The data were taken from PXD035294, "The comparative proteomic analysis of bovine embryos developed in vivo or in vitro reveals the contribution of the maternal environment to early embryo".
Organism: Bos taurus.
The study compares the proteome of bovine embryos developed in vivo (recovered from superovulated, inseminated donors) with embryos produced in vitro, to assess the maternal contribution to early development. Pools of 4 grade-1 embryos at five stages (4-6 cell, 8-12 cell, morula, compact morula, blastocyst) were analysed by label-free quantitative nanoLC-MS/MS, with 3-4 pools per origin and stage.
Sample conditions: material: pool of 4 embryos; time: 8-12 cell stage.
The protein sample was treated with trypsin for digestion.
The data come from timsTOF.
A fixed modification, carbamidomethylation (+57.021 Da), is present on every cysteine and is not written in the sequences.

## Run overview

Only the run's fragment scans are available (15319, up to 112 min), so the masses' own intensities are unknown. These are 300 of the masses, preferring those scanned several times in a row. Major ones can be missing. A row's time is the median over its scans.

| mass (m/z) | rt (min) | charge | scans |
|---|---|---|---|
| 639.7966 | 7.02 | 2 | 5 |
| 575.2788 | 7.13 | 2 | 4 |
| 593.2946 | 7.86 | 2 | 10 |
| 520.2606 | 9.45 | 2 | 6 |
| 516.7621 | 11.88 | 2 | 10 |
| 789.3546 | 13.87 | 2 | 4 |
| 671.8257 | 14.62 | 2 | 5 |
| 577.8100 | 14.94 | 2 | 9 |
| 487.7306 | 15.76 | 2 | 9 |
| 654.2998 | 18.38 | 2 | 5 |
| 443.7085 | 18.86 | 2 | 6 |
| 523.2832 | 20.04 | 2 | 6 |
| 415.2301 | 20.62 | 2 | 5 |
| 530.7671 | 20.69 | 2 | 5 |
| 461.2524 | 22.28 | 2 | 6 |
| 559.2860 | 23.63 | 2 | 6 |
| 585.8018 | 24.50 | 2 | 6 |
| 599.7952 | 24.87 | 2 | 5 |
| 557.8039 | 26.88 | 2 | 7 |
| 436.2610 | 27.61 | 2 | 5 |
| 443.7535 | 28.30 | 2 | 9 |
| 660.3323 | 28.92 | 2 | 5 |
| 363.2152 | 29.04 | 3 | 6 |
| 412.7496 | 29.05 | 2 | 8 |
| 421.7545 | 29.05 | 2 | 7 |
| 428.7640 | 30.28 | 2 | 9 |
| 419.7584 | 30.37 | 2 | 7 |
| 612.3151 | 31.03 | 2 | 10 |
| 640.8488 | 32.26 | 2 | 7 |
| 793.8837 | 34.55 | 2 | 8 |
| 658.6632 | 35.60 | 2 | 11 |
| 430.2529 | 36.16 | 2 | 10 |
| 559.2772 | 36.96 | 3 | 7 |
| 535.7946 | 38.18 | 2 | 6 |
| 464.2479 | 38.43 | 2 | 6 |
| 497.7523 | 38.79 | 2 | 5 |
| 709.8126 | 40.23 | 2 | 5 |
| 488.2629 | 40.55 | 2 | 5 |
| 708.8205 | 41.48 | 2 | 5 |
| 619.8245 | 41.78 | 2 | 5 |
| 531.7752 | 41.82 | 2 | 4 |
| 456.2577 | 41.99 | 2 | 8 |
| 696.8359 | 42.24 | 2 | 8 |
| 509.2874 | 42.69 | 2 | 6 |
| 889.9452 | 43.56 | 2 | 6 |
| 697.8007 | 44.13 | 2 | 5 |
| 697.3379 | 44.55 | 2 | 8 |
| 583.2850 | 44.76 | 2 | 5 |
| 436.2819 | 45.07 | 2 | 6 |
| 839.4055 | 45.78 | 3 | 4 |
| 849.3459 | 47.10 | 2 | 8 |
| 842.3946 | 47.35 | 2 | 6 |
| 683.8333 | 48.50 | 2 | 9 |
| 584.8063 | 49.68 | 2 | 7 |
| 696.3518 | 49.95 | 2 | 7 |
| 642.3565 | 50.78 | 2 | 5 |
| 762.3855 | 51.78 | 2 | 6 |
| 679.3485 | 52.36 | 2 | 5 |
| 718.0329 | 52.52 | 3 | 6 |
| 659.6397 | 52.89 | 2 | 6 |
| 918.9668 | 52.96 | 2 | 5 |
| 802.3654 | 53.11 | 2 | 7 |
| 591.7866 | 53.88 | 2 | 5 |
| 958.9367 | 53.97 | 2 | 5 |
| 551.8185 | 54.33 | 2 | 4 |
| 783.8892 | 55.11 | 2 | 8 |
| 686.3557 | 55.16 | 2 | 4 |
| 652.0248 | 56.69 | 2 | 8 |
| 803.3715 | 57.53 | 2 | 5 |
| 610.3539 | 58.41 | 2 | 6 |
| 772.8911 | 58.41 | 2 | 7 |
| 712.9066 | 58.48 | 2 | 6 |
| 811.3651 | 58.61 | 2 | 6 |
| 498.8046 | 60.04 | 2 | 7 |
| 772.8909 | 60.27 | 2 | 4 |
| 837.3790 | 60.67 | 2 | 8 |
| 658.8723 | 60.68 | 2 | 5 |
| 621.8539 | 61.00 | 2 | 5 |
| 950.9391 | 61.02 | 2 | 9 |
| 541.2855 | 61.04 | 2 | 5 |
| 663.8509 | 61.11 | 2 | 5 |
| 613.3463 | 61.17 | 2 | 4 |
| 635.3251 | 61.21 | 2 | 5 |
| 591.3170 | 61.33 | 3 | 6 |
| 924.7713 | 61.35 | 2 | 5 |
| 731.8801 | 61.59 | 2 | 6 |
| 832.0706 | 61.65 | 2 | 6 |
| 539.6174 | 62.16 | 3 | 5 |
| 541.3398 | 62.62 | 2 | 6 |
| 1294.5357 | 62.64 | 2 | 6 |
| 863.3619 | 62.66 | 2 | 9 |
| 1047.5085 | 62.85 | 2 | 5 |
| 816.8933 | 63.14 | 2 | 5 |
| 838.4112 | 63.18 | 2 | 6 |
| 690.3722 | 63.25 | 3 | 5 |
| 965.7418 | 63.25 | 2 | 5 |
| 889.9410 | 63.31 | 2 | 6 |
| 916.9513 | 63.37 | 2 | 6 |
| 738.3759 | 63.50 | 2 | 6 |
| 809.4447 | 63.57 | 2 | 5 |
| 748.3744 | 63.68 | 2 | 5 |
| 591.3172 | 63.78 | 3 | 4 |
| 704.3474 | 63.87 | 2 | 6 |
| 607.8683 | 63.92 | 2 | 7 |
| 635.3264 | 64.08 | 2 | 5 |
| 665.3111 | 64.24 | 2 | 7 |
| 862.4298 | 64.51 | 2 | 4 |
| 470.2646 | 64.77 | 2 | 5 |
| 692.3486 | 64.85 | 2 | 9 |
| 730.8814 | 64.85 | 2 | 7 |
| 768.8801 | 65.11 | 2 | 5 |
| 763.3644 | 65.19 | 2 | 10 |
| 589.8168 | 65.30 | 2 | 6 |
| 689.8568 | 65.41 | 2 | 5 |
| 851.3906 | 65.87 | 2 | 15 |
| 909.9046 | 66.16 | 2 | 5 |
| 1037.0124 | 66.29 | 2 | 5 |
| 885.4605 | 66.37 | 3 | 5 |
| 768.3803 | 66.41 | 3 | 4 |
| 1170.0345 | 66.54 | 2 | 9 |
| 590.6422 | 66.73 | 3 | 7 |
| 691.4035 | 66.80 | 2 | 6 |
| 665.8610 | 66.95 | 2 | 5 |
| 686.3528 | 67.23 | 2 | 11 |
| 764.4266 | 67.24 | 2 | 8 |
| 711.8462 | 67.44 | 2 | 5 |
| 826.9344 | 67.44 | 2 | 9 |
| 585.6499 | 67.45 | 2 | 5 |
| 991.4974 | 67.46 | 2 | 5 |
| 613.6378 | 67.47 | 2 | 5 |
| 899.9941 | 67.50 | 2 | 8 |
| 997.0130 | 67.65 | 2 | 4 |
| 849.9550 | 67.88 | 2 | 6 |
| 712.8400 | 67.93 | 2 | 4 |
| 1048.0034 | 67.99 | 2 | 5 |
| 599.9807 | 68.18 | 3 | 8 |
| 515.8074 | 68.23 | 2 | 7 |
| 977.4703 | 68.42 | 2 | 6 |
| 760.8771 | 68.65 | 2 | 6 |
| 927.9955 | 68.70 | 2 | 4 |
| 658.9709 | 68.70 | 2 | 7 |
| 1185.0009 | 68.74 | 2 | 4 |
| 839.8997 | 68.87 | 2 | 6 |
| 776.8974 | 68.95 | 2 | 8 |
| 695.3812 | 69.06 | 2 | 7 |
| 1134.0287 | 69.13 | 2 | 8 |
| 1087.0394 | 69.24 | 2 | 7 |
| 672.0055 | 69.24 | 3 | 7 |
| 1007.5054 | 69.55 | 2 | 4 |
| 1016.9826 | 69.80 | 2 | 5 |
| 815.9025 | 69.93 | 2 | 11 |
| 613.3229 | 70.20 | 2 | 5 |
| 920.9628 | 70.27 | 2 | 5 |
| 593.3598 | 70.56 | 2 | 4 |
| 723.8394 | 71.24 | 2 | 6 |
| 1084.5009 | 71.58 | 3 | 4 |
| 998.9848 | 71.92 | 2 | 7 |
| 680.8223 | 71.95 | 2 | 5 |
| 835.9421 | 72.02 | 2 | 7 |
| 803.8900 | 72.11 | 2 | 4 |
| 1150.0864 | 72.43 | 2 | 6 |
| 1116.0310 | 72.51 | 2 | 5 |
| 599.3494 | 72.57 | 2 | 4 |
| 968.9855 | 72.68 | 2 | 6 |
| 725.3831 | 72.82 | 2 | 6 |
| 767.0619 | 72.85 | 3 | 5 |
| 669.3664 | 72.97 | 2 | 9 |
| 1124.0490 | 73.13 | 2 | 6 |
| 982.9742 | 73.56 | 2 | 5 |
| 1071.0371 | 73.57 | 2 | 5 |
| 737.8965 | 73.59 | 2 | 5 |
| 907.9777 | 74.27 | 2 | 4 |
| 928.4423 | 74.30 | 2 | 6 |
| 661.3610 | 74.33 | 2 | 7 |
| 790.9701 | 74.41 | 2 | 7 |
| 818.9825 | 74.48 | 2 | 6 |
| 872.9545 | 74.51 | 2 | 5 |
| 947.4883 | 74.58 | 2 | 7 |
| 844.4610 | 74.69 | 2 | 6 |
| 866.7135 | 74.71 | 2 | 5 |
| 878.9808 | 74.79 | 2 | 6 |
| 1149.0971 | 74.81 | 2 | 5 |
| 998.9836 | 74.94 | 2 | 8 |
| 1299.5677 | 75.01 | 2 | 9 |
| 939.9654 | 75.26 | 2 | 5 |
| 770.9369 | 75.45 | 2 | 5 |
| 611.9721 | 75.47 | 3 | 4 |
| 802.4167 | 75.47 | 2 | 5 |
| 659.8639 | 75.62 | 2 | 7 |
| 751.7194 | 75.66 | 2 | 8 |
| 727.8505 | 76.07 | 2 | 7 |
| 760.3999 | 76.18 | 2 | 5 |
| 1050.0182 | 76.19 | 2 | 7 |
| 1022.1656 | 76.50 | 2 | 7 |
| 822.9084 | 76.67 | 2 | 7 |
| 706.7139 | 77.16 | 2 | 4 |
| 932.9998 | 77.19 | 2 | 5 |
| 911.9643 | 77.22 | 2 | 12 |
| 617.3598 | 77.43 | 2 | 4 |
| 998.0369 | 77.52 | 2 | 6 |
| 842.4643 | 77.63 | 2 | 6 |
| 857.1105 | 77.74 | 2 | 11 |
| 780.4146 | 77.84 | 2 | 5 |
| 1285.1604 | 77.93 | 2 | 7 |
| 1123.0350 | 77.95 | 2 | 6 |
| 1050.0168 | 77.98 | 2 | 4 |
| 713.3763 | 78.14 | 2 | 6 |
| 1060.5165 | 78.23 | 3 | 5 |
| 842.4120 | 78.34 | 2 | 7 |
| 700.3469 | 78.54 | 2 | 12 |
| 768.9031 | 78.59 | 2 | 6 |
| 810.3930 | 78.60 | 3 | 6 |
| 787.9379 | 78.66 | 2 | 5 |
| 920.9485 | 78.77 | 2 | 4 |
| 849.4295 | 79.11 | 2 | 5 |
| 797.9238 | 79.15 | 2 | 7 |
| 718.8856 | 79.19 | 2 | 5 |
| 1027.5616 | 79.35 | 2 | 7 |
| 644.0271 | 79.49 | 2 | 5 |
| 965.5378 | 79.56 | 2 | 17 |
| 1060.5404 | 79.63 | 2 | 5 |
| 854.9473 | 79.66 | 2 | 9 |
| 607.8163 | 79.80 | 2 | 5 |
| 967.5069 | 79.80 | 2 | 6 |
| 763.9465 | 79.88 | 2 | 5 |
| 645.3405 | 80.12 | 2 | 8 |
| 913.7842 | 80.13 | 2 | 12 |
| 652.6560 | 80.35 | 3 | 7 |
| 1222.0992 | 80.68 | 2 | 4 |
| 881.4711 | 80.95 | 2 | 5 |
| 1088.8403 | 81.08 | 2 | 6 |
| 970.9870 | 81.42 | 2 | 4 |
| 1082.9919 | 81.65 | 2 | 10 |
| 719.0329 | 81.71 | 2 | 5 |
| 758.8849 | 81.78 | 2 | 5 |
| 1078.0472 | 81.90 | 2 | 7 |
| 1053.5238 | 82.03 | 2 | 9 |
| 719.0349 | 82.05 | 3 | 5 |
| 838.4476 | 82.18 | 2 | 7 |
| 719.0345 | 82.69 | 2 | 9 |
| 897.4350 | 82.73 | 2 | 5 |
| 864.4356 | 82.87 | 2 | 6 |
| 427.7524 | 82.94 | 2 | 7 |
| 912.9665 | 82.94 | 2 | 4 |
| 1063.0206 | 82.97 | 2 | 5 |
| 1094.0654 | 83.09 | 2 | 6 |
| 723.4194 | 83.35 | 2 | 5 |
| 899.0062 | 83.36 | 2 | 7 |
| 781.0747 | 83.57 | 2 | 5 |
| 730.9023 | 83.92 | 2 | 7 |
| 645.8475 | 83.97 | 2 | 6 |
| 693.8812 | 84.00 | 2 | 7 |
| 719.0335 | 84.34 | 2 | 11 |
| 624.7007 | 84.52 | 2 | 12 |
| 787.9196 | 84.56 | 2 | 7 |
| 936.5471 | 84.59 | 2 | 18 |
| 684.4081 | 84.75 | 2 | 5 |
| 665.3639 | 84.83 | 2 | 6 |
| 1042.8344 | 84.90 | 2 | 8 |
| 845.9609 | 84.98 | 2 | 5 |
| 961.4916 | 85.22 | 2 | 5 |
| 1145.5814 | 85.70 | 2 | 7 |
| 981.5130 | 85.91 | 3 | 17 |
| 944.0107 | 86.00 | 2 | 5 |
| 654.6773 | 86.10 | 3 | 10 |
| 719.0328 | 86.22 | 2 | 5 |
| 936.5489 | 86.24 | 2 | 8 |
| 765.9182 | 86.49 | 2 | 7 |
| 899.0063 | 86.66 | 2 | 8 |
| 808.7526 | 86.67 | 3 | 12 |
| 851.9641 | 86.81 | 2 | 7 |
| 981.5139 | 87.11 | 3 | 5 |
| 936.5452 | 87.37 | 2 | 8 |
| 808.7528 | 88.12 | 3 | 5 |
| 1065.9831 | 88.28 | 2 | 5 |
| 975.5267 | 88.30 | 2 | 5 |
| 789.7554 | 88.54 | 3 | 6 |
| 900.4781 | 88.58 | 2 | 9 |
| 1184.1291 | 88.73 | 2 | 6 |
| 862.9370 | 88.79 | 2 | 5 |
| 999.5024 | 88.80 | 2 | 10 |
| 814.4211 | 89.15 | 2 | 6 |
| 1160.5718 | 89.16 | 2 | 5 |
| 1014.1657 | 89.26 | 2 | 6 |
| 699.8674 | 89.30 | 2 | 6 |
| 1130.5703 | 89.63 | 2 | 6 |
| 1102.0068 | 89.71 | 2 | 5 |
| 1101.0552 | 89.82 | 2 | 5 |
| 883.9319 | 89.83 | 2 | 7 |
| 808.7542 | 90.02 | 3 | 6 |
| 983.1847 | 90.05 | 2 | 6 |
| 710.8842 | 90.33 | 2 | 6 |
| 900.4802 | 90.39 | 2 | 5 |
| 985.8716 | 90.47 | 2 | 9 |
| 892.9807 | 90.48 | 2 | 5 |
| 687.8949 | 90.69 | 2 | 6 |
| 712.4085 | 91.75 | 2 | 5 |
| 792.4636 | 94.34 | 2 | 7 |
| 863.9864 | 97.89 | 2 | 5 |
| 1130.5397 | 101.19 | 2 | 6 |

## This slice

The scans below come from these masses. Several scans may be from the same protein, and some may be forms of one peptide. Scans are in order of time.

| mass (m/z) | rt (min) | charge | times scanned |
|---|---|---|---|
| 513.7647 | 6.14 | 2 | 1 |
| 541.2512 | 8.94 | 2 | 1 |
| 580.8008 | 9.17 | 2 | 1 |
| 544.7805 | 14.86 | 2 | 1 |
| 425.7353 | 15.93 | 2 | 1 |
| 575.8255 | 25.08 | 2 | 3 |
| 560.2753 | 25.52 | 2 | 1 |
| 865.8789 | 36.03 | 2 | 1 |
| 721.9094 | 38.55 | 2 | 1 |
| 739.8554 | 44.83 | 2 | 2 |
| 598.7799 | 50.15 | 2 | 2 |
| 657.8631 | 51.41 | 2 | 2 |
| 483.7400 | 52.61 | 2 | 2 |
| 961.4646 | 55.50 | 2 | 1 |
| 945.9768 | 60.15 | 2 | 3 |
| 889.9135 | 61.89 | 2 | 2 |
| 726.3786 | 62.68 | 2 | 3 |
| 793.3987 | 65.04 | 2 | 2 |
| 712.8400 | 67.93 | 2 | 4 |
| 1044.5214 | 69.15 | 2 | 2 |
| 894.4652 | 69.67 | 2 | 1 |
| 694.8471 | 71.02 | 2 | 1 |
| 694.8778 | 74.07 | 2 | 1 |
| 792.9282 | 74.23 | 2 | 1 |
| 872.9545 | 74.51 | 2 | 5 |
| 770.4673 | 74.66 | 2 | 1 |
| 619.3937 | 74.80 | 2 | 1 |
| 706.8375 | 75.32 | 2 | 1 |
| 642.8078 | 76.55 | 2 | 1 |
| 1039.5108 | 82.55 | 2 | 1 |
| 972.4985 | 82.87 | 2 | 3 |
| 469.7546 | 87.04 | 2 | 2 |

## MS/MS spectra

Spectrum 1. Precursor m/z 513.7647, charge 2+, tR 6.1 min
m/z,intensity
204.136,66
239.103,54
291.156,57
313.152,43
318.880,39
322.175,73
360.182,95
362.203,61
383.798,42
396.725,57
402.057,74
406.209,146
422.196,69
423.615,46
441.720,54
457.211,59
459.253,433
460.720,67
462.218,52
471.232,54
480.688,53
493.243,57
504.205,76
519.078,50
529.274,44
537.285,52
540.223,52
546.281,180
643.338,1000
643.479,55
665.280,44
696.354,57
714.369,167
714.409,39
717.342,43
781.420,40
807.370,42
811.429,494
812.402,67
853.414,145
Marked peaks: 204.136 -> y2, 313.152 -> b4, 322.175 -> y7 2+, 362.203 -> y4, 459.253 -> y5, 546.281 -> y6, 643.338 -> y7, 696.354 -> y8-H2O, 714.369 -> y8, 811.429 -> y9
Candidate: SGAPAPSPASGK - very strong, 99%
Source protein: Membrane-bound acylglycerophosphatidylinositol O-acyltransferase MBOAT7 (MBOAT7, Q0VCY6)

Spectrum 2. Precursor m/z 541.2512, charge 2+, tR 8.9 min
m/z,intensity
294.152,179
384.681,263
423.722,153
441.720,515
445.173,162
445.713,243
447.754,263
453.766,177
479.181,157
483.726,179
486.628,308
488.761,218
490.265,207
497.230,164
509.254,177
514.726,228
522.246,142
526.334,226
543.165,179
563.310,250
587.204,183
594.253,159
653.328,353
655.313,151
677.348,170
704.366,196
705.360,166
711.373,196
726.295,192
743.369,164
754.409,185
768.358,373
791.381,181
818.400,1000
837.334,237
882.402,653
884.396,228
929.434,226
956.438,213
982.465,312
Marked peaks: 294.152 -> y2, 384.681 -> y6 2+, 490.265 -> y4-CH4SO, 497.230 -> y8-NH3 2+, 509.254 -> p-CH4SO 2+, 653.328 -> y5, 768.358 -> y6, 818.400 -> y7-CH4SO, 882.402 -> y7
Candidate: AQNDVM[Oxidation]IM[Oxidation]K - very strong, 99%
Source protein: B-cell receptor-associated protein 29 (BCAP29, Q32KL9)

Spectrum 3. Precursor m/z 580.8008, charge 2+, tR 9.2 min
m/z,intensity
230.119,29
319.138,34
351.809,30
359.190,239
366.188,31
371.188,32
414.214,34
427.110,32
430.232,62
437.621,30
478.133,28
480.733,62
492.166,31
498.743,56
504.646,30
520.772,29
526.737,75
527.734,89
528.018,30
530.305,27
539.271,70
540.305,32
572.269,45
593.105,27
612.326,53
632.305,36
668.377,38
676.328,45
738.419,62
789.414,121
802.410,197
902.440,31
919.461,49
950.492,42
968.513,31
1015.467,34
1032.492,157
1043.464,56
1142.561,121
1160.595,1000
Marked peaks: 359.190 -> y3, 366.188 -> b6 2+, 430.232 -> y4, 498.743 -> b9-H2O 2+, 632.305 -> b5, 676.328 -> y6, 789.414 -> y7, 802.410 -> b7, 950.492 -> b9-CH4SO, 1015.467 -> y9-NH3, 1032.492 -> y9, 1160.595 -> p
Candidate: KNEIM[Oxidation]VAPDK - very strong, 99%
Source protein: Dynein light chain roadblock-type 1 (DYNLRB1, Q3T140)

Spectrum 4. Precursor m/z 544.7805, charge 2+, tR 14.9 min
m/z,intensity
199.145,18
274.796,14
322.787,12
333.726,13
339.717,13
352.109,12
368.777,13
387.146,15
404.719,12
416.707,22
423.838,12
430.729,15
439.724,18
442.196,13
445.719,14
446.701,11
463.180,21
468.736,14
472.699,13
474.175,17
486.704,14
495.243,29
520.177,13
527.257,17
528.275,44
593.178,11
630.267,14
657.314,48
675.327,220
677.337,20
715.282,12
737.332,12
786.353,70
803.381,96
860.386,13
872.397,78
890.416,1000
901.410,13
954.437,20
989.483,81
Marked peaks: 199.145 -> b2, 387.146 -> QEE internal, 445.719 -> y7 2+, 495.243 -> y8 2+, 528.275 -> y4-H2O, 657.314 -> y5-H2O, 675.327 -> y5, 786.353 -> y6-NH3, 803.381 -> y6, 872.397 -> y7-H2O, 890.416 -> y7, 989.483 -> y8
Candidate: VVSQEEIER - very strong, 99%
Source protein: ATP binding cassette subfamily B member 1 (ABCB1, A0A3Q1MB23)

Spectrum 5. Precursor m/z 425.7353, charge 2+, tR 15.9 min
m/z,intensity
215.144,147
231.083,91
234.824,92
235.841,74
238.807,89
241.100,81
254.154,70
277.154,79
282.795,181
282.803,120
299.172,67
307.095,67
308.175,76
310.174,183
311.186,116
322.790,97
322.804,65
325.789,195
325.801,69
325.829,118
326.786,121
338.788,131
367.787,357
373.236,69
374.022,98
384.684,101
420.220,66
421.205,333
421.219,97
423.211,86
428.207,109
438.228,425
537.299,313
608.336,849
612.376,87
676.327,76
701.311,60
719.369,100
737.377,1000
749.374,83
Marked peaks: 537.299 -> y4, 608.336 -> y5, 719.369 -> y6-H2O, 737.377 -> y6
Candidate: IEAKFDK - weak, 50%
Source protein: Nucleosome assembly protein 1-like 5 (NAP1L5, Q1RMM5), if the peptide is right

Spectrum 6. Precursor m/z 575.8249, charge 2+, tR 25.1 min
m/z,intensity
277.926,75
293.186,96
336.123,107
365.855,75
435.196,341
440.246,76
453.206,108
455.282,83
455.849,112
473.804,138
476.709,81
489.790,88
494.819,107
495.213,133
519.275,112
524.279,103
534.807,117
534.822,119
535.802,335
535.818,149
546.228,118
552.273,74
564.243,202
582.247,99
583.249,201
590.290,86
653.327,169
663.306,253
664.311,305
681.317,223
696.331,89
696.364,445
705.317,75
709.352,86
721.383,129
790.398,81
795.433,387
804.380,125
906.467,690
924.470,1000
Marked peaks: 453.206 -> VEHS internal, 455.282 -> b4, 495.213 -> EVEH internal, 519.275 -> y9 2+, 696.364 -> y6, 721.383 -> b6, 790.398 -> b7-H2O, 795.433 -> y7, 906.467 -> y8-H2O, 924.470 -> y8
Candidate: LIEVEHSVPK - very strong, 99%
Source protein: Insulin like growth factor 2 mRNA binding protein 3 (IGF2BP3, A0AAA9S0Y0)

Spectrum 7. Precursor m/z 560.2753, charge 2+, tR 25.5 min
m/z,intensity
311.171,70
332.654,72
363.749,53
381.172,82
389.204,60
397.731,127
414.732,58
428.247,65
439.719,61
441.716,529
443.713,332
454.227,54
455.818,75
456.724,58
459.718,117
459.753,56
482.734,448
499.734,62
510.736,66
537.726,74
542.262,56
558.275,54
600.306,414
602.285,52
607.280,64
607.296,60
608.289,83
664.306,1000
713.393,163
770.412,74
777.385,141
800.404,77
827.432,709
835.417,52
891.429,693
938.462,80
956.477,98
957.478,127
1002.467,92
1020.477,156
Marked peaks: 332.654 -> y6 2+, 389.204 -> y7 2+, 510.736 -> y10 2+, 600.306 -> y6-CH4SO, 607.280 -> y5, 664.306 -> y6, 713.393 -> y7-CH4SO, 770.412 -> y8-CH4SO, 777.385 -> y7, 827.432 -> y9-CH4SO, 891.429 -> y9, 956.477 -> y10-CH4SO, 1002.467 -> y10-H2O, 1020.477 -> y10
Candidate: VEGGLGGM[Oxidation]LDR - very strong, 99%
Source protein: Hydroxysteroid (17-beta) dehydrogenase 1 (HSD17B1, Q1JQD0)

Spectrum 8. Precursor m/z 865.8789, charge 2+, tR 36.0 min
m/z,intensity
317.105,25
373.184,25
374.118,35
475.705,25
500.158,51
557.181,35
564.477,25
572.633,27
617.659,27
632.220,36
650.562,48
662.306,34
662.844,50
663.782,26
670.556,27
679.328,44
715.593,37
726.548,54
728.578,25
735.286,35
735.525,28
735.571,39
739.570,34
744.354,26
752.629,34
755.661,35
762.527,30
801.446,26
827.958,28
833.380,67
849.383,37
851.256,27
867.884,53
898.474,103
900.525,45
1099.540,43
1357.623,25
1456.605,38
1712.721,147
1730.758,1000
Marked peaks: 374.118 -> b3, 500.158 -> b5-H2O, 557.181 -> b6-H2O, 632.220 -> b7, 679.328 -> y13 2+, 898.474 -> y7, 1099.540 -> y9, 1357.623 -> y13, 1730.758 -> p
Candidate: DEESGGGSNPFQHLEK - weak, 60%
Source protein: Coatomer subunit gamma-1 (COPG1, P53620), if the peptide is right

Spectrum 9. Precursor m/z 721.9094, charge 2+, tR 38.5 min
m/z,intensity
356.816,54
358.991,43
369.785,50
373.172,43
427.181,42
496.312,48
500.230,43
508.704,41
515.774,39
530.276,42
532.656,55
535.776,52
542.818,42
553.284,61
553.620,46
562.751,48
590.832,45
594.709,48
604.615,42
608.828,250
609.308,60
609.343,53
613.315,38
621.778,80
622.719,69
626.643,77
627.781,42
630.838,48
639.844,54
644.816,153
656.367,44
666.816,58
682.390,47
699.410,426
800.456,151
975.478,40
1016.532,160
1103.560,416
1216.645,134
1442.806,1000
Marked peaks: 496.312 -> b5-H2O, 608.828 -> y11 2+, 656.367 -> y12-H2O 2+, 682.390 -> y6-NH3, 699.410 -> y6, 800.456 -> y7, 1016.532 -> y9, 1103.560 -> y10, 1216.645 -> y11, 1442.806 -> p
Candidate: LLLSSETPIEGRK - strong, 90%
Source protein: Adipocyte plasma membrane-associated protein (APMAP, Q3T0E5)

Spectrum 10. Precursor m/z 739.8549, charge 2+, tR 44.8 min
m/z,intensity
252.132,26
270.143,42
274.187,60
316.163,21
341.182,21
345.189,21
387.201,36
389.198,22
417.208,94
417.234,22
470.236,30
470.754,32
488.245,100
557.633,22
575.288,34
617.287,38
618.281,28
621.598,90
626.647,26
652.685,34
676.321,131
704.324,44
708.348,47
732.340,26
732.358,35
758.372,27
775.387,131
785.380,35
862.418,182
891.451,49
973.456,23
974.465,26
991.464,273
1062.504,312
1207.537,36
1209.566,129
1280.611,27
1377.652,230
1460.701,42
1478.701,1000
Marked peaks: 252.132 -> b3-H2O, 270.143 -> b3, 274.187 -> y2, 316.163 -> PAF internal, 387.201 -> PAFA internal, 417.208 -> b4, 470.236 -> b5-H2O, 488.245 -> b5, 617.287 -> b6, 676.321 -> y6, 704.324 -> b7, 758.372 -> y7-NH3, 775.387 -> y7, 785.380 -> b8-H2O, 862.418 -> y8, 973.456 -> y9-H2O, 974.465 -> y9-H2O isotope, 991.464 -> y9, 1062.504 -> y10, 1209.566 -> y11, 1280.611 -> y12, 1377.652 -> y13, 1478.701 -> p
Candidate: TPAFAESVTEGDVR - very strong, 99%
Source protein: Dihydrolipoyllysine-residue succinyltransferase component of 2-oxoglutarate dehydrogenase complex, mitochondrial (DLST, P11179)

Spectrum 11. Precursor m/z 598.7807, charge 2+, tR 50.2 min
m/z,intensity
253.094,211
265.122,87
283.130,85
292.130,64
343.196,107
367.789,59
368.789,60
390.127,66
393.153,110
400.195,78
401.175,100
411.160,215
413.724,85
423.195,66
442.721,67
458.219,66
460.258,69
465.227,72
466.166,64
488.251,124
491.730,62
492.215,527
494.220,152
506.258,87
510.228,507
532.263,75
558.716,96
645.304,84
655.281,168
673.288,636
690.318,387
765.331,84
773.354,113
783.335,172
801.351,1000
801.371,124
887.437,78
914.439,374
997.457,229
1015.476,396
Marked peaks: 253.094 -> b2, 265.122 -> y2-H2O, 283.130 -> y2, 292.130 -> YQ internal, 343.196 -> QLT internal, 393.153 -> b4-H2O, 401.175 -> b7 2+, 411.160 -> b4, 492.215 -> b5-H2O, 506.258 -> y4-H2O, 510.228 -> b5, 532.263 -> y9-H2O 2+, 655.281 -> b6-H2O, 673.288 -> b6, 773.354 -> a7, 783.335 -> b7-H2O, 801.351 -> b7, 914.439 -> b8, 997.457 -> b9-H2O, 1015.476 -> b9
Candidate: DHASVYQLTY - very strong, 99%
Source protein: Transducin-like enhancer protein 6 (TLE6, A0AAA9ST08)

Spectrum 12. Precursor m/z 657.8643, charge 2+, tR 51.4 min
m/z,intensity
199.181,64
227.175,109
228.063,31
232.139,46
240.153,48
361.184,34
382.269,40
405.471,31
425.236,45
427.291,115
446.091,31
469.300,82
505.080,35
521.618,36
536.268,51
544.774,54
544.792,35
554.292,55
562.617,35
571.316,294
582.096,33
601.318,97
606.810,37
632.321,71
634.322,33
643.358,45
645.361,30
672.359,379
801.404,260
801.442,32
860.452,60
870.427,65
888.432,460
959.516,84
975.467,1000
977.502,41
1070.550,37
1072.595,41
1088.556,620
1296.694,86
Against scan 9, the neutral mass is about 128.09 Da lighter. Moved by the same mass: scan 9's y6 to 571.316 (y5 here), y7 to 672.359 (y6 here), y9 to 888.432 (y8 here), y10 to 975.467 (y9 here), y11 to 1088.556 (y10 here).
Marked peaks: 199.181 -> a2, 227.175 -> b2, 232.139 -> y2, 361.184 -> y3, 427.291 -> b4, 536.268 -> y10-NH3 2+, 544.774 -> y10 2+, 554.292 -> y5-NH3, 571.316 -> y5, 601.318 -> y11 2+, 643.358 -> b6, 672.359 -> y6, 801.404 -> y7, 870.427 -> y8-H2O, 888.432 -> y8, 975.467 -> y9, 1070.550 -> y10-H2O, 1088.556 -> y10
Candidate: LLLSSETPIEGR - very strong, 99%
Source protein: Adipocyte plasma membrane-associated protein (APMAP, Q3T0E5)

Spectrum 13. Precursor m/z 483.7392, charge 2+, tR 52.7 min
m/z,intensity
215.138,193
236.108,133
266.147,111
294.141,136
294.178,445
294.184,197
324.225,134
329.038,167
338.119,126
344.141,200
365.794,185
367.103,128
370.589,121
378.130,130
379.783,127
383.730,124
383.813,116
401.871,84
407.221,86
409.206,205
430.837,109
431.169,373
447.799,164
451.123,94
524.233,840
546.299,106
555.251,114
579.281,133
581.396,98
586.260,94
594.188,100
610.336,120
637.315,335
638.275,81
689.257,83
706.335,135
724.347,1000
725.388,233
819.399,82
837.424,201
Marked peaks: 215.138 -> a2, 294.178 -> y2, 344.141 -> LDD internal, 378.130 -> DDF internal, 409.206 -> y3, 524.233 -> y4, 637.315 -> y5, 706.335 -> y6-H2O, 724.347 -> y6, 837.424 -> y7
Candidate: EISLDDFK - very strong, 99%
Source protein: Thioredoxin-dependent peroxide reductase, mitochondrial (PRDX3, P35705)

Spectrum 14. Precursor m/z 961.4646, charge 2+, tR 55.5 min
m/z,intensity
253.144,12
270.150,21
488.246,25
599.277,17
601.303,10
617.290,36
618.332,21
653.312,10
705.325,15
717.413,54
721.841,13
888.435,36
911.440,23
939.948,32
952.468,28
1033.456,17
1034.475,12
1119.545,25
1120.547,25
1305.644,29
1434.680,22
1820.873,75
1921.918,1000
Relative to scan 10, this peptide measures about 443.22 Da heavier. Shared peaks include that scan's b3, b5 and b6. Shifted by that mass: that scan's y2 to 717.413 (y5 here), y6 to 1119.545 (y9 here), y8 to 1305.644 (y11 here), y9 to 1434.680 (y12 here), y13 to 1820.873 (y16 here).
Marked peaks: 270.150 -> b3, 488.246 -> b5, 599.277 -> b6-H2O, 601.303 -> y4-NH3, 617.290 -> b6, 618.332 -> y4, 653.312 -> y11 2+, 717.413 -> y5, 721.841 -> b14-H2O 2+, 952.468 -> p-H2O 2+, 1119.545 -> y9, 1120.547 -> y9 isotope, 1305.644 -> y11, 1434.680 -> y12, 1820.873 -> y16, 1921.918 -> p
Candidate: TPAFAESVTEGDVRWEK - strong, 90%
Source protein: Dihydrolipoyllysine-residue succinyltransferase component of 2-oxoglutarate dehydrogenase complex, mitochondrial (DLST, P11179)

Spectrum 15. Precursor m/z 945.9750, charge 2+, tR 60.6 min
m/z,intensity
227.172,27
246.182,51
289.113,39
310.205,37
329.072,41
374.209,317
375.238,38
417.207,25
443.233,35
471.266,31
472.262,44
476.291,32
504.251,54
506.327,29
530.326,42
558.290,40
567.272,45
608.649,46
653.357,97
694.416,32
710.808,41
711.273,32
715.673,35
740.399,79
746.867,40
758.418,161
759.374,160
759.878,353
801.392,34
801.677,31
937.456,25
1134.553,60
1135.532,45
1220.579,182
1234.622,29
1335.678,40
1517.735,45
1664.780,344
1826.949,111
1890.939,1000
Marked peaks: 227.172 -> b2, 246.182 -> y2, 374.209 -> b3, 471.266 -> b4, 530.326 -> y5, 558.290 -> b5, 567.272 -> y10 2+, 653.357 -> b6-H2O, 740.399 -> b7-H2O, 758.418 -> b7, 759.374 -> y14 2+, 937.456 -> p-NH3 2+, 1220.579 -> y11, 1517.735 -> y14, 1664.780 -> y15, 1890.939 -> p
Candidate: ILM[Oxidation]PSLSPTM[Oxidation]EEGNIVK - very strong, 99%
Source protein: Pyruvate dehydrogenase protein X component (PDHX, P22439)

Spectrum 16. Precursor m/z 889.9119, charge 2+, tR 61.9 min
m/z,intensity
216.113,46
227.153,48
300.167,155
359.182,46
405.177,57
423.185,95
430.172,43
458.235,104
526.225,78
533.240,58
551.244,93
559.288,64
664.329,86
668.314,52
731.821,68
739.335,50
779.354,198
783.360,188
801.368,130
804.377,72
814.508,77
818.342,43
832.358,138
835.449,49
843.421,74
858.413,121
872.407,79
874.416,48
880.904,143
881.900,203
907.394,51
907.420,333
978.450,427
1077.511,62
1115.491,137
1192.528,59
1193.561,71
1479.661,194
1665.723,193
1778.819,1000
Marked peaks: 300.167 -> b2, 405.177 -> y3-H2O, 423.185 -> y3, 458.235 -> b4, 533.240 -> y4-H2O, 551.244 -> y4, 664.329 -> y5, 731.821 -> y13-NH3 2+, 779.354 -> y6, 783.360 -> b7-H2O, 801.368 -> b7, 872.407 -> b8, 880.904 -> p-H2O 2+, 907.420 -> y7, 978.450 -> y8, 1077.511 -> y9, 1115.491 -> b10, 1192.528 -> y10, 1479.661 -> y13, 1665.723 -> y14, 1778.819 -> p
Candidate: LWGTEDVAQDIQEM[Oxidation]K - very strong, 99%
Source protein: Solute carrier family 2, facilitated glucose transporter member 3 (SLC2A3, P58352)

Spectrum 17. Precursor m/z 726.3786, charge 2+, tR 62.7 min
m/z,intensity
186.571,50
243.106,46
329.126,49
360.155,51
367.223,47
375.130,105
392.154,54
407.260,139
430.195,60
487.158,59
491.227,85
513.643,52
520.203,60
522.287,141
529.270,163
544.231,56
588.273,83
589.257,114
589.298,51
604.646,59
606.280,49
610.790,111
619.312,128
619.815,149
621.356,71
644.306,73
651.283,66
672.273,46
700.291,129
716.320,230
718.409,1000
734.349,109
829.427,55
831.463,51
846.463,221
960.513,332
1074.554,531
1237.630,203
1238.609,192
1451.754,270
Marked peaks: 243.106 -> NQ internal, 392.154 -> YNN internal, 407.260 -> y3, 522.287 -> y4, 529.270 -> y9-NH3 2+, 588.273 -> b5-H2O, 589.257 -> b5-NH3, 606.280 -> b5, 610.790 -> y10-NH3 2+, 619.312 -> y10 2+, 619.815 -> y10 2+ isotope, 621.356 -> y5, 716.320 -> b6-H2O, 718.409 -> y6, 734.349 -> b6, 829.427 -> y7-NH3, 846.463 -> y7, 960.513 -> y8, 1074.554 -> y9, 1237.630 -> y10
Candidate: TLYNNQPVDFLK - very strong, 99%
Source protein: Bleomycin hydrolase (BLMH, A0AAA9S1Z8)

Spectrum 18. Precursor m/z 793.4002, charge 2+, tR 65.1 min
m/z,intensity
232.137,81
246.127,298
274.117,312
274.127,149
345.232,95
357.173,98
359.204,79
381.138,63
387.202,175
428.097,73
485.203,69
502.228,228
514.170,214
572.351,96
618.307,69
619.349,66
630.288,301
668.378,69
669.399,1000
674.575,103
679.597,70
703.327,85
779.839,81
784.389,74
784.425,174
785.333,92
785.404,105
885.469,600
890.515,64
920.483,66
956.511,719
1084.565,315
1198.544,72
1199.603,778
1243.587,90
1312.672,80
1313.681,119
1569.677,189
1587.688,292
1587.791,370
Marked peaks: 232.137 -> y2, 246.127 -> a2, 274.117 -> b2, 357.173 -> IDQ internal, 359.204 -> a3, 387.202 -> b3, 502.228 -> b4, 572.351 -> y5, 630.288 -> b5, 669.399 -> y6, 784.389 -> p-H2O 2+, 784.425 -> y7, 785.333 -> b7-NH3, 885.469 -> y8, 956.511 -> y9, 1084.565 -> y10, 1199.603 -> y11, 1312.672 -> y12, 1313.681 -> y12 isotope
Candidate: CLIDQATDPNILGR - very strong, 99%
Source protein: DNA-dependent protein kinase catalytic subunit (PRKDC, E1BLB6)

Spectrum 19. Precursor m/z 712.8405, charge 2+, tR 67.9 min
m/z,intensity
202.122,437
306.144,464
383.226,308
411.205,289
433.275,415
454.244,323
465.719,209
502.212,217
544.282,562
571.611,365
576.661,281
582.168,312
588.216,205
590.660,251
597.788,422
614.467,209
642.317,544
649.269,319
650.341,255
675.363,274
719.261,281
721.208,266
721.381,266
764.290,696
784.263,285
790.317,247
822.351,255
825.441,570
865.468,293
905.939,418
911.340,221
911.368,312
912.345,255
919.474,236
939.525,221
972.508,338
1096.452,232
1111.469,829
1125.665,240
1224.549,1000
Marked peaks: 383.226 -> b4-H2O, 502.212 -> y4-H2O, 649.269 -> y5, 764.290 -> y6, 911.368 -> y7, 1111.469 -> y9, 1224.549 -> y10
Candidate: TVLSLFDEEEDK - strong, 90%
Source protein: WASH complex subunit 2A (WASHC2A, F1MTG3)

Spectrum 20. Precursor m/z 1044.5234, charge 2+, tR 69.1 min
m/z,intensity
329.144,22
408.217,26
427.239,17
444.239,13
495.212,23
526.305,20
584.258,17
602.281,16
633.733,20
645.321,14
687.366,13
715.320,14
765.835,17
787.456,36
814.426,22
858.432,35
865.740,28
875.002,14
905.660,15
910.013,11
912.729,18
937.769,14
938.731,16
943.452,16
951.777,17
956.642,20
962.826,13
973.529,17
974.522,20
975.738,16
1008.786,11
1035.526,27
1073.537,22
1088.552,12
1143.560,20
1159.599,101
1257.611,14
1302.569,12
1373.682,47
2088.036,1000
Marked peaks: 584.258 -> b7-H2O, 602.281 -> b7, 787.456 -> y6, 814.426 -> b9, 858.432 -> y16 2+, 973.529 -> y8, 1035.526 -> p-H2O 2+, 1088.552 -> y9, 1159.599 -> y10, 1257.611 -> y11-NH3, 1373.682 -> y12, 2088.036 -> p
Candidate: AEATASALVDADADLEERLK - strong, 90%
Source protein: Charged multivesicular body protein 2A (CHMP2A, Q3T0U5)

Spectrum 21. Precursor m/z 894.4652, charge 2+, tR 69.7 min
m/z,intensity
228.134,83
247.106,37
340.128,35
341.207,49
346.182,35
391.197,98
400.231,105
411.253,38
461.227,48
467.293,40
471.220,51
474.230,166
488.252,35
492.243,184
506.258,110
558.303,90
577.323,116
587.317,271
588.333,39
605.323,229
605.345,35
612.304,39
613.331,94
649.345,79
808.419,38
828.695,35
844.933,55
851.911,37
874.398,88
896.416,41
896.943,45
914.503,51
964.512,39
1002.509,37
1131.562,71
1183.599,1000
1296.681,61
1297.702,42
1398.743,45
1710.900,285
Marked peaks: 228.134 -> b2, 391.197 -> b3, 400.231 -> y4, 474.230 -> b4-H2O, 492.243 -> b4, 506.258 -> QYTL internal, 587.317 -> b5-H2O, 605.323 -> b5, 613.331 -> y6, 844.933 -> y16 2+, 914.503 -> y9, 1183.599 -> y12, 1296.681 -> y13
Candidate: VQYTLPDGSTLNVGPAR - very strong, 99%
Source protein: Beta-centractin (ACTR1B, A4IFE3)

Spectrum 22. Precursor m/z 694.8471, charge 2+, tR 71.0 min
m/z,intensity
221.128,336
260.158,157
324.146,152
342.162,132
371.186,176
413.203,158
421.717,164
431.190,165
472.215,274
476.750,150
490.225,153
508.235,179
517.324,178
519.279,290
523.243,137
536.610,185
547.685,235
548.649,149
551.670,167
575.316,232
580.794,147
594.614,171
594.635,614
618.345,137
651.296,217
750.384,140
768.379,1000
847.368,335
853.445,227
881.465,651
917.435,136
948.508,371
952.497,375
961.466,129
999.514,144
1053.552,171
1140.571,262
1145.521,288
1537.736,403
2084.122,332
Marked peaks: 221.128 -> a2, 476.750 -> y9 2+, 490.225 -> b5-H2O, 508.235 -> b5, 523.243 -> AQHW internal, 768.379 -> y7, 881.465 -> y8, 952.497 -> y9, 1053.552 -> y10, 1140.571 -> y11
Candidate: TFSTALGAAQHWV - strong, 90%
Source protein: NBAS subunit of NRZ tethering complex (NBAS, A0A3Q1MF39)

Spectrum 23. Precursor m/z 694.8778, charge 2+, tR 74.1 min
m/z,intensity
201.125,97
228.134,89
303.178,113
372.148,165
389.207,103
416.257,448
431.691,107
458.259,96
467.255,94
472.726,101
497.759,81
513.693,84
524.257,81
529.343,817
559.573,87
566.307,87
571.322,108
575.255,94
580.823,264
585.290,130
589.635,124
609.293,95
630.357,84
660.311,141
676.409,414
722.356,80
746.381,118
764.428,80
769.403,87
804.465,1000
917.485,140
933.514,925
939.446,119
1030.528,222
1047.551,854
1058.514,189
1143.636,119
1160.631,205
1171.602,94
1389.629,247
Marked peaks: 201.125 -> a2, 228.134 -> IN internal, 303.178 -> y2, 372.148 -> NEQ internal, 416.257 -> y3, 458.259 -> y7-H2O 2+, 467.255 -> y7 2+, 529.343 -> y4, 580.823 -> y9 2+, 585.290 -> b5, 676.409 -> y5, 804.465 -> y6, 933.514 -> y7, 1030.528 -> y8-NH3, 1047.551 -> y8, 1143.636 -> y9-NH3, 1160.631 -> y9
Candidate: DIINEQFLLQR - very strong, 99%
Source protein: Very long-chain specific acyl-CoA dehydrogenase, mitochondrial (ACADVL, P48818)

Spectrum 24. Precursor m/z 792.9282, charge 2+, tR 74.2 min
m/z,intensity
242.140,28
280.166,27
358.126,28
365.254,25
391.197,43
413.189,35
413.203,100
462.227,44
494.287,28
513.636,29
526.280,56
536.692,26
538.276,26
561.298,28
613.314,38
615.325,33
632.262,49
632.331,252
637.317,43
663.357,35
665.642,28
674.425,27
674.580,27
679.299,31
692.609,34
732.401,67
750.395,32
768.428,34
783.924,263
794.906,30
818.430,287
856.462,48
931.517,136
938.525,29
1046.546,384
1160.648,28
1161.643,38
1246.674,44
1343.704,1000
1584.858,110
Marked peaks: 391.197 -> y3, 413.203 -> PSID internal, 462.227 -> y4, 561.298 -> y5, 613.314 -> PSIDIS internal, 615.325 -> y12-NH3 2+, 632.331 -> y6, 637.317 -> b6-NH3, 663.357 -> y13-H2O 2+, 750.395 -> b7-NH3, 783.924 -> p-H2O 2+, 818.430 -> y8, 931.517 -> y9, 1046.546 -> y10, 1246.674 -> y12, 1343.704 -> y13, 1584.858 -> p
Candidate: QLPSIDISVAVATDR - very strong, 99%
Source protein: Pyruvate dehydrogenase protein X component (PDHX, P22439)

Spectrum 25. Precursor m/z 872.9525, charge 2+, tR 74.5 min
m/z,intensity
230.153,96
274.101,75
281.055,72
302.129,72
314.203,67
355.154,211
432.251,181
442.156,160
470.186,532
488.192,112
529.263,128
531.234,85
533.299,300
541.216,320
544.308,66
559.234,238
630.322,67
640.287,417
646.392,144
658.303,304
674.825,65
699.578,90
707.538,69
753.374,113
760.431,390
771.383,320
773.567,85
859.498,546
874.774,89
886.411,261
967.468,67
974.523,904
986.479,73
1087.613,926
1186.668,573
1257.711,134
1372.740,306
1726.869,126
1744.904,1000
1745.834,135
Marked peaks: 274.101 -> b3, 432.251 -> y4, 470.186 -> b5-H2O, 488.192 -> b5, 533.299 -> y5, 541.216 -> b6-H2O, 544.308 -> y10 2+, 559.234 -> b6, 640.287 -> b7-H2O, 646.392 -> y6, 658.303 -> b7, 753.374 -> b8-H2O, 760.431 -> y7, 771.383 -> b8, 859.498 -> y8, 886.411 -> b9, 967.468 -> b10-H2O, 974.523 -> y9, 1087.613 -> y10, 1186.668 -> y11, 1257.711 -> y12, 1372.740 -> y13, 1744.904 -> p
Candidate: EGSVDAVLDVNLTGTVR - very strong, 99%
Source protein: Hydroxysteroid (17-beta) dehydrogenase 1 (HSD17B1, Q1JQD0)

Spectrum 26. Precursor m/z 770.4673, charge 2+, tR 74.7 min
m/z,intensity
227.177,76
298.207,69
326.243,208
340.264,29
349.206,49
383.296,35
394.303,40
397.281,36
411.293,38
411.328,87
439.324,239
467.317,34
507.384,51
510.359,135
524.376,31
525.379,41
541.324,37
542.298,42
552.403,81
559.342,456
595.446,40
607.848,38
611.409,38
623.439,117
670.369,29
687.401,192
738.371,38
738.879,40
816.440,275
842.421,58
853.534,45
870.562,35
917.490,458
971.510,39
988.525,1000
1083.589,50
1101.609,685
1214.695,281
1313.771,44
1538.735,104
Marked peaks: 227.177 -> b2, 326.243 -> b3, 349.206 -> y3, 397.281 -> VILA internal, 411.328 -> a4, 439.324 -> b4, 541.324 -> y5-H2O, 542.298 -> y10-H2O 2+, 552.403 -> b5, 559.342 -> y5, 607.848 -> y11 2+, 623.439 -> b6, 670.369 -> y6-NH3, 687.401 -> y6, 816.440 -> y7, 853.534 -> b8, 917.490 -> y8, 971.510 -> y9-NH3, 988.525 -> y9, 1083.589 -> y10-H2O, 1101.609 -> y10, 1214.695 -> y11, 1313.771 -> y12
Candidate: LLVILATEQPLTTK - very strong, 99%
Source protein: Nucleotide exchange factor SIL1 (SIL1, Q32KV6)

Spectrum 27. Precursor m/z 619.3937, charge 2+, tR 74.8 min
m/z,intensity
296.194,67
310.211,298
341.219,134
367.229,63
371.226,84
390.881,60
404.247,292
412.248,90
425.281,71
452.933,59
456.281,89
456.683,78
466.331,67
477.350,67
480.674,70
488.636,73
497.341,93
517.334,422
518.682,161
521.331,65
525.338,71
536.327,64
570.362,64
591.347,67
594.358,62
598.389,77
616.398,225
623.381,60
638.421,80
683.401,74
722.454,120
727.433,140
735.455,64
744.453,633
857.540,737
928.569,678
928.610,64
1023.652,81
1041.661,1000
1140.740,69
Marked peaks: 310.211 -> b3, 371.226 -> VLGT internal, 404.247 -> y4, 456.281 -> y9-NH3 2+, 517.334 -> y5, 521.331 -> y10 2+, 598.389 -> y6-H2O, 616.398 -> y6, 727.433 -> y7-NH3, 744.453 -> y7, 857.540 -> y8, 928.569 -> y9, 1023.652 -> y10-H2O, 1041.661 -> y10, 1140.740 -> y11
Candidate: PVLAIQVLGTVK - very strong, 99%
Source protein: Y-box binding protein 2 (YBX2, A0A3Q1LU70)

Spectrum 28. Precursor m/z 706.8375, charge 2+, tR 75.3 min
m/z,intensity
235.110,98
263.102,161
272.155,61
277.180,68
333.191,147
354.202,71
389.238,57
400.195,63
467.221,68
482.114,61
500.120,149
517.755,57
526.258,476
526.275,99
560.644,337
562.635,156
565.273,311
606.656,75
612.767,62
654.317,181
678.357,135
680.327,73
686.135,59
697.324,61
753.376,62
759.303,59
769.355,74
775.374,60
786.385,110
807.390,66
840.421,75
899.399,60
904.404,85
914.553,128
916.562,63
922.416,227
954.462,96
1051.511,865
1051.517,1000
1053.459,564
Marked peaks: 235.110 -> a2, 263.102 -> b2, 333.191 -> y2, 526.258 -> y9 2+, 654.317 -> y5, 840.421 -> y7, 954.462 -> y8, 1051.517 -> y9
Candidate: DFVPNSVSFSWK - strong, 90%
Source protein: Ig mu chain C region (A0A3Q1M032)
Probable second peptide in the scan: ASSIMDELFQDR [z=2] - 565.273 -> y4, 678.357 -> y5, 807.390 -> y6, 922.416 -> y7, 1053.459 -> y8

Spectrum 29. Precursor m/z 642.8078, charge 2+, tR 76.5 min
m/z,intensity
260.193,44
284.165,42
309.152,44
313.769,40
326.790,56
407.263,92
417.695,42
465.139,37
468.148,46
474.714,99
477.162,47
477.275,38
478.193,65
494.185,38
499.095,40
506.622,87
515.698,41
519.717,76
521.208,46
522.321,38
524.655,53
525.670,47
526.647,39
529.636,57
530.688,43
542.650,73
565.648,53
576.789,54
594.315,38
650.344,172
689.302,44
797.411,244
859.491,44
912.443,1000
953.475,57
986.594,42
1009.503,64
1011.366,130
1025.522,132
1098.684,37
Marked peaks: 260.193 -> y2, 407.263 -> y3, 650.344 -> y5, 797.411 -> y6, 912.443 -> y7, 1025.522 -> y8
Candidate: DGSIDFNEFLK - very strong, 99%
Source protein: Serine/threonine-protein phosphatase with EF-hands (PPEF1, F1MBQ1)

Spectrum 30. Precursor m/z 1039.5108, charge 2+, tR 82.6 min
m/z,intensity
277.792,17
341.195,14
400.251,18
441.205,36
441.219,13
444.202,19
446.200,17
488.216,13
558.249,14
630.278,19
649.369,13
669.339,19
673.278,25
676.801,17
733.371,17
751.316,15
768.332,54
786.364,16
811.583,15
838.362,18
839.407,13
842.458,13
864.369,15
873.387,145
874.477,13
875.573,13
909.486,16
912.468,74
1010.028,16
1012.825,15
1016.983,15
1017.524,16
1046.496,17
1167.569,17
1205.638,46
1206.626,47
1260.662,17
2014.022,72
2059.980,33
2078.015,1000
Marked peaks: 441.219 -> y3, 444.202 -> b5, 558.249 -> b6, 673.278 -> b7, 786.364 -> b8, 873.387 -> b9, 912.468 -> y7, 1205.638 -> y10, 2078.015 -> p
Candidate: SPTTGNDLSPPVPFNLM[Oxidation]FK - strong, 90%
Source protein: Glycine--tRNA ligase (GARS1, A5D7A2)

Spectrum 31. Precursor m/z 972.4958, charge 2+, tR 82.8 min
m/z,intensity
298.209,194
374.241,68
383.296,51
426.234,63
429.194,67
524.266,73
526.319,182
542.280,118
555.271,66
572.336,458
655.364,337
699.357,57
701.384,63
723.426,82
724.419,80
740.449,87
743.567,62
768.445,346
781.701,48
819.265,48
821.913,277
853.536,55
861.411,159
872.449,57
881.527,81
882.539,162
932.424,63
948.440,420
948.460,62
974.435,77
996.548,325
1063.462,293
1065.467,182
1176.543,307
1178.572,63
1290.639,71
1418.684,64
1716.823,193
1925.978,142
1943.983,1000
Marked peaks: 298.209 -> b3, 374.241 -> y3, 426.234 -> PTQV internal, 429.194 -> ALDE internal, 526.319 -> b5, 572.336 -> y5, 655.364 -> b6, 701.384 -> y6, 740.449 -> a7, 768.445 -> b7, 853.536 -> a8, 861.411 -> y7, 881.527 -> b8, 948.440 -> y8, 996.548 -> b9, 1063.462 -> y9, 1176.543 -> y10, 1418.684 -> y12, 1943.983 -> p
Candidate: LLALDELIDSCEPTQVK - very strong, 99%
Source protein: F-box/WD repeat-containing protein 7 (FBXW7, F1MNN4)

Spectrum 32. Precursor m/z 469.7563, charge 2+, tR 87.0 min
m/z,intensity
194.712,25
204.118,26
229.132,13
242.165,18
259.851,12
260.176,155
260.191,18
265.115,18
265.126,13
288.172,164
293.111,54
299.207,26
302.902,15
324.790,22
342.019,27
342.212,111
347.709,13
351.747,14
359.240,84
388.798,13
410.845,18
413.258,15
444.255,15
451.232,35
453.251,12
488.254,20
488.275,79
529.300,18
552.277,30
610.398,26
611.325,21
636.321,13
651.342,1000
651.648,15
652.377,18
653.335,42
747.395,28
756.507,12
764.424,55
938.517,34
Marked peaks: 229.132 -> y2-NH3, 342.212 -> y3-NH3, 359.240 -> y3, 451.232 -> b4, 488.275 -> y4
Candidate: EALHELAR - strong, 85%
Source protein: Endothelin converting enzyme like 1 (ECEL1, A0AAA9U1T2)

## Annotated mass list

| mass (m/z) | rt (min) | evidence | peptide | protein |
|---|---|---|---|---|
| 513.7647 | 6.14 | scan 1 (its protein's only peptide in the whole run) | SGAPAPSPASGK | MBOAT7 (rests on one peptide) |
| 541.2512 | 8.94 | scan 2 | AQNDVM[Oxidation]IM[Oxidation]K | BCAP29 |
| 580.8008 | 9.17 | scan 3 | KNEIM[Oxidation]VAPDK | DYNLRB1 |
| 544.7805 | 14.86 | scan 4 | VVSQEEIER | ABCB1 |
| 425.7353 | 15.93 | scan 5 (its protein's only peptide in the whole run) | IEAKFDK (only a guess) | NAP1L5, if the peptide is right (rests on one peptide) |
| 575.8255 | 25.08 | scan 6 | LIEVEHSVPK | IGF2BP3 |
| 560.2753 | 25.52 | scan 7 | VEGGLGGM[Oxidation]LDR | HSD17B1 |
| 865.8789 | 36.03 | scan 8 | DEESGGGSNPFQHLEK (uncertain) | COPG1, if the peptide is right |
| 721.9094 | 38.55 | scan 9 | LLLSSETPIEGRK | APMAP |
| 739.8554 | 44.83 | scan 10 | TPAFAESVTEGDVR | DLST |
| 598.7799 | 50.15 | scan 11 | DHASVYQLTY | TLE6 |
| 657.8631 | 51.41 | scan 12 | LLLSSETPIEGR | APMAP |
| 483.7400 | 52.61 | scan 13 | EISLDDFK | PRDX3 |
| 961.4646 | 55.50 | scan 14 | TPAFAESVTEGDVRWEK | DLST |
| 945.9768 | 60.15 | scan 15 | ILM[Oxidation]PSLSPTM[Oxidation]EEGNIVK | PDHX |
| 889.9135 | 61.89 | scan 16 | LWGTEDVAQDIQEM[Oxidation]K | SLC2A3 |
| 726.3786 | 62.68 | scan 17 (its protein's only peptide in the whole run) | TLYNNQPVDFLK | BLMH (rests on one peptide) |
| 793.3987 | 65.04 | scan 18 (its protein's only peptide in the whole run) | CLIDQATDPNILGR | PRKDC (rests on one peptide) |
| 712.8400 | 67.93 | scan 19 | TVLSLFDEEEDK | WASHC2A |
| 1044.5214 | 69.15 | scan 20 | AEATASALVDADADLEERLK | CHMP2A |
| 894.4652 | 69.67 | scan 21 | VQYTLPDGSTLNVGPAR | ACTR1B |
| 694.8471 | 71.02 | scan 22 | TFSTALGAAQHWV | NBAS |
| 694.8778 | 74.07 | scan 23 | DIINEQFLLQR | ACADVL |
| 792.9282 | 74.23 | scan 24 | QLPSIDISVAVATDR | PDHX |
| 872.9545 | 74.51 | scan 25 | EGSVDAVLDVNLTGTVR | HSD17B1 |
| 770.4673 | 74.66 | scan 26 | LLVILATEQPLTTK | SIL1 |
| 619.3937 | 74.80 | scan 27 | PVLAIQVLGTVK | YBX2 |
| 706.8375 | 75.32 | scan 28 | DFVPNSVSFSWK | Ig mu chain C region (A0A3Q1M032) |
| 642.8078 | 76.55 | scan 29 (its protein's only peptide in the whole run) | DGSIDFNEFLK | PPEF1 (rests on one peptide) |
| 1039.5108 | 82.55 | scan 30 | SPTTGNDLSPPVPFNLM[Oxidation]FK | GARS1 |
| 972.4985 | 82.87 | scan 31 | LLALDELIDSCEPTQVK | FBXW7 |
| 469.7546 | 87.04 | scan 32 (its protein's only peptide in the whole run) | EALHELAR | ECEL1 (rests on one peptide) |

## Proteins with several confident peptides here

- Scans 7 and 25: 2 peptides of Hydroxysteroid (17-beta) dehydrogenase 1 (HSD17B1, Q1JQD0). These scans cover residues 105-121 and 197-207 of its 317 residues.
- Scans 9 and 12: 2 peptides of Adipocyte plasma membrane-associated protein (APMAP, Q3T0E5). These scans cover residues 183-195 of its 412 residues.
- Scans 10 and 14: 2 peptides of Dihydrolipoyllysine-residue succinyltransferase component of 2-oxoglutarate dehydrogenase complex, mitochondrial (DLST, P11179). These scans cover residues 76-92 of its 455 residues.
- Scans 15 and 24: 2 peptides of Pyruvate dehydrogenase protein X component (PDHX, P22439). These scans cover residues 59-75 and 357-371 of its 501 residues.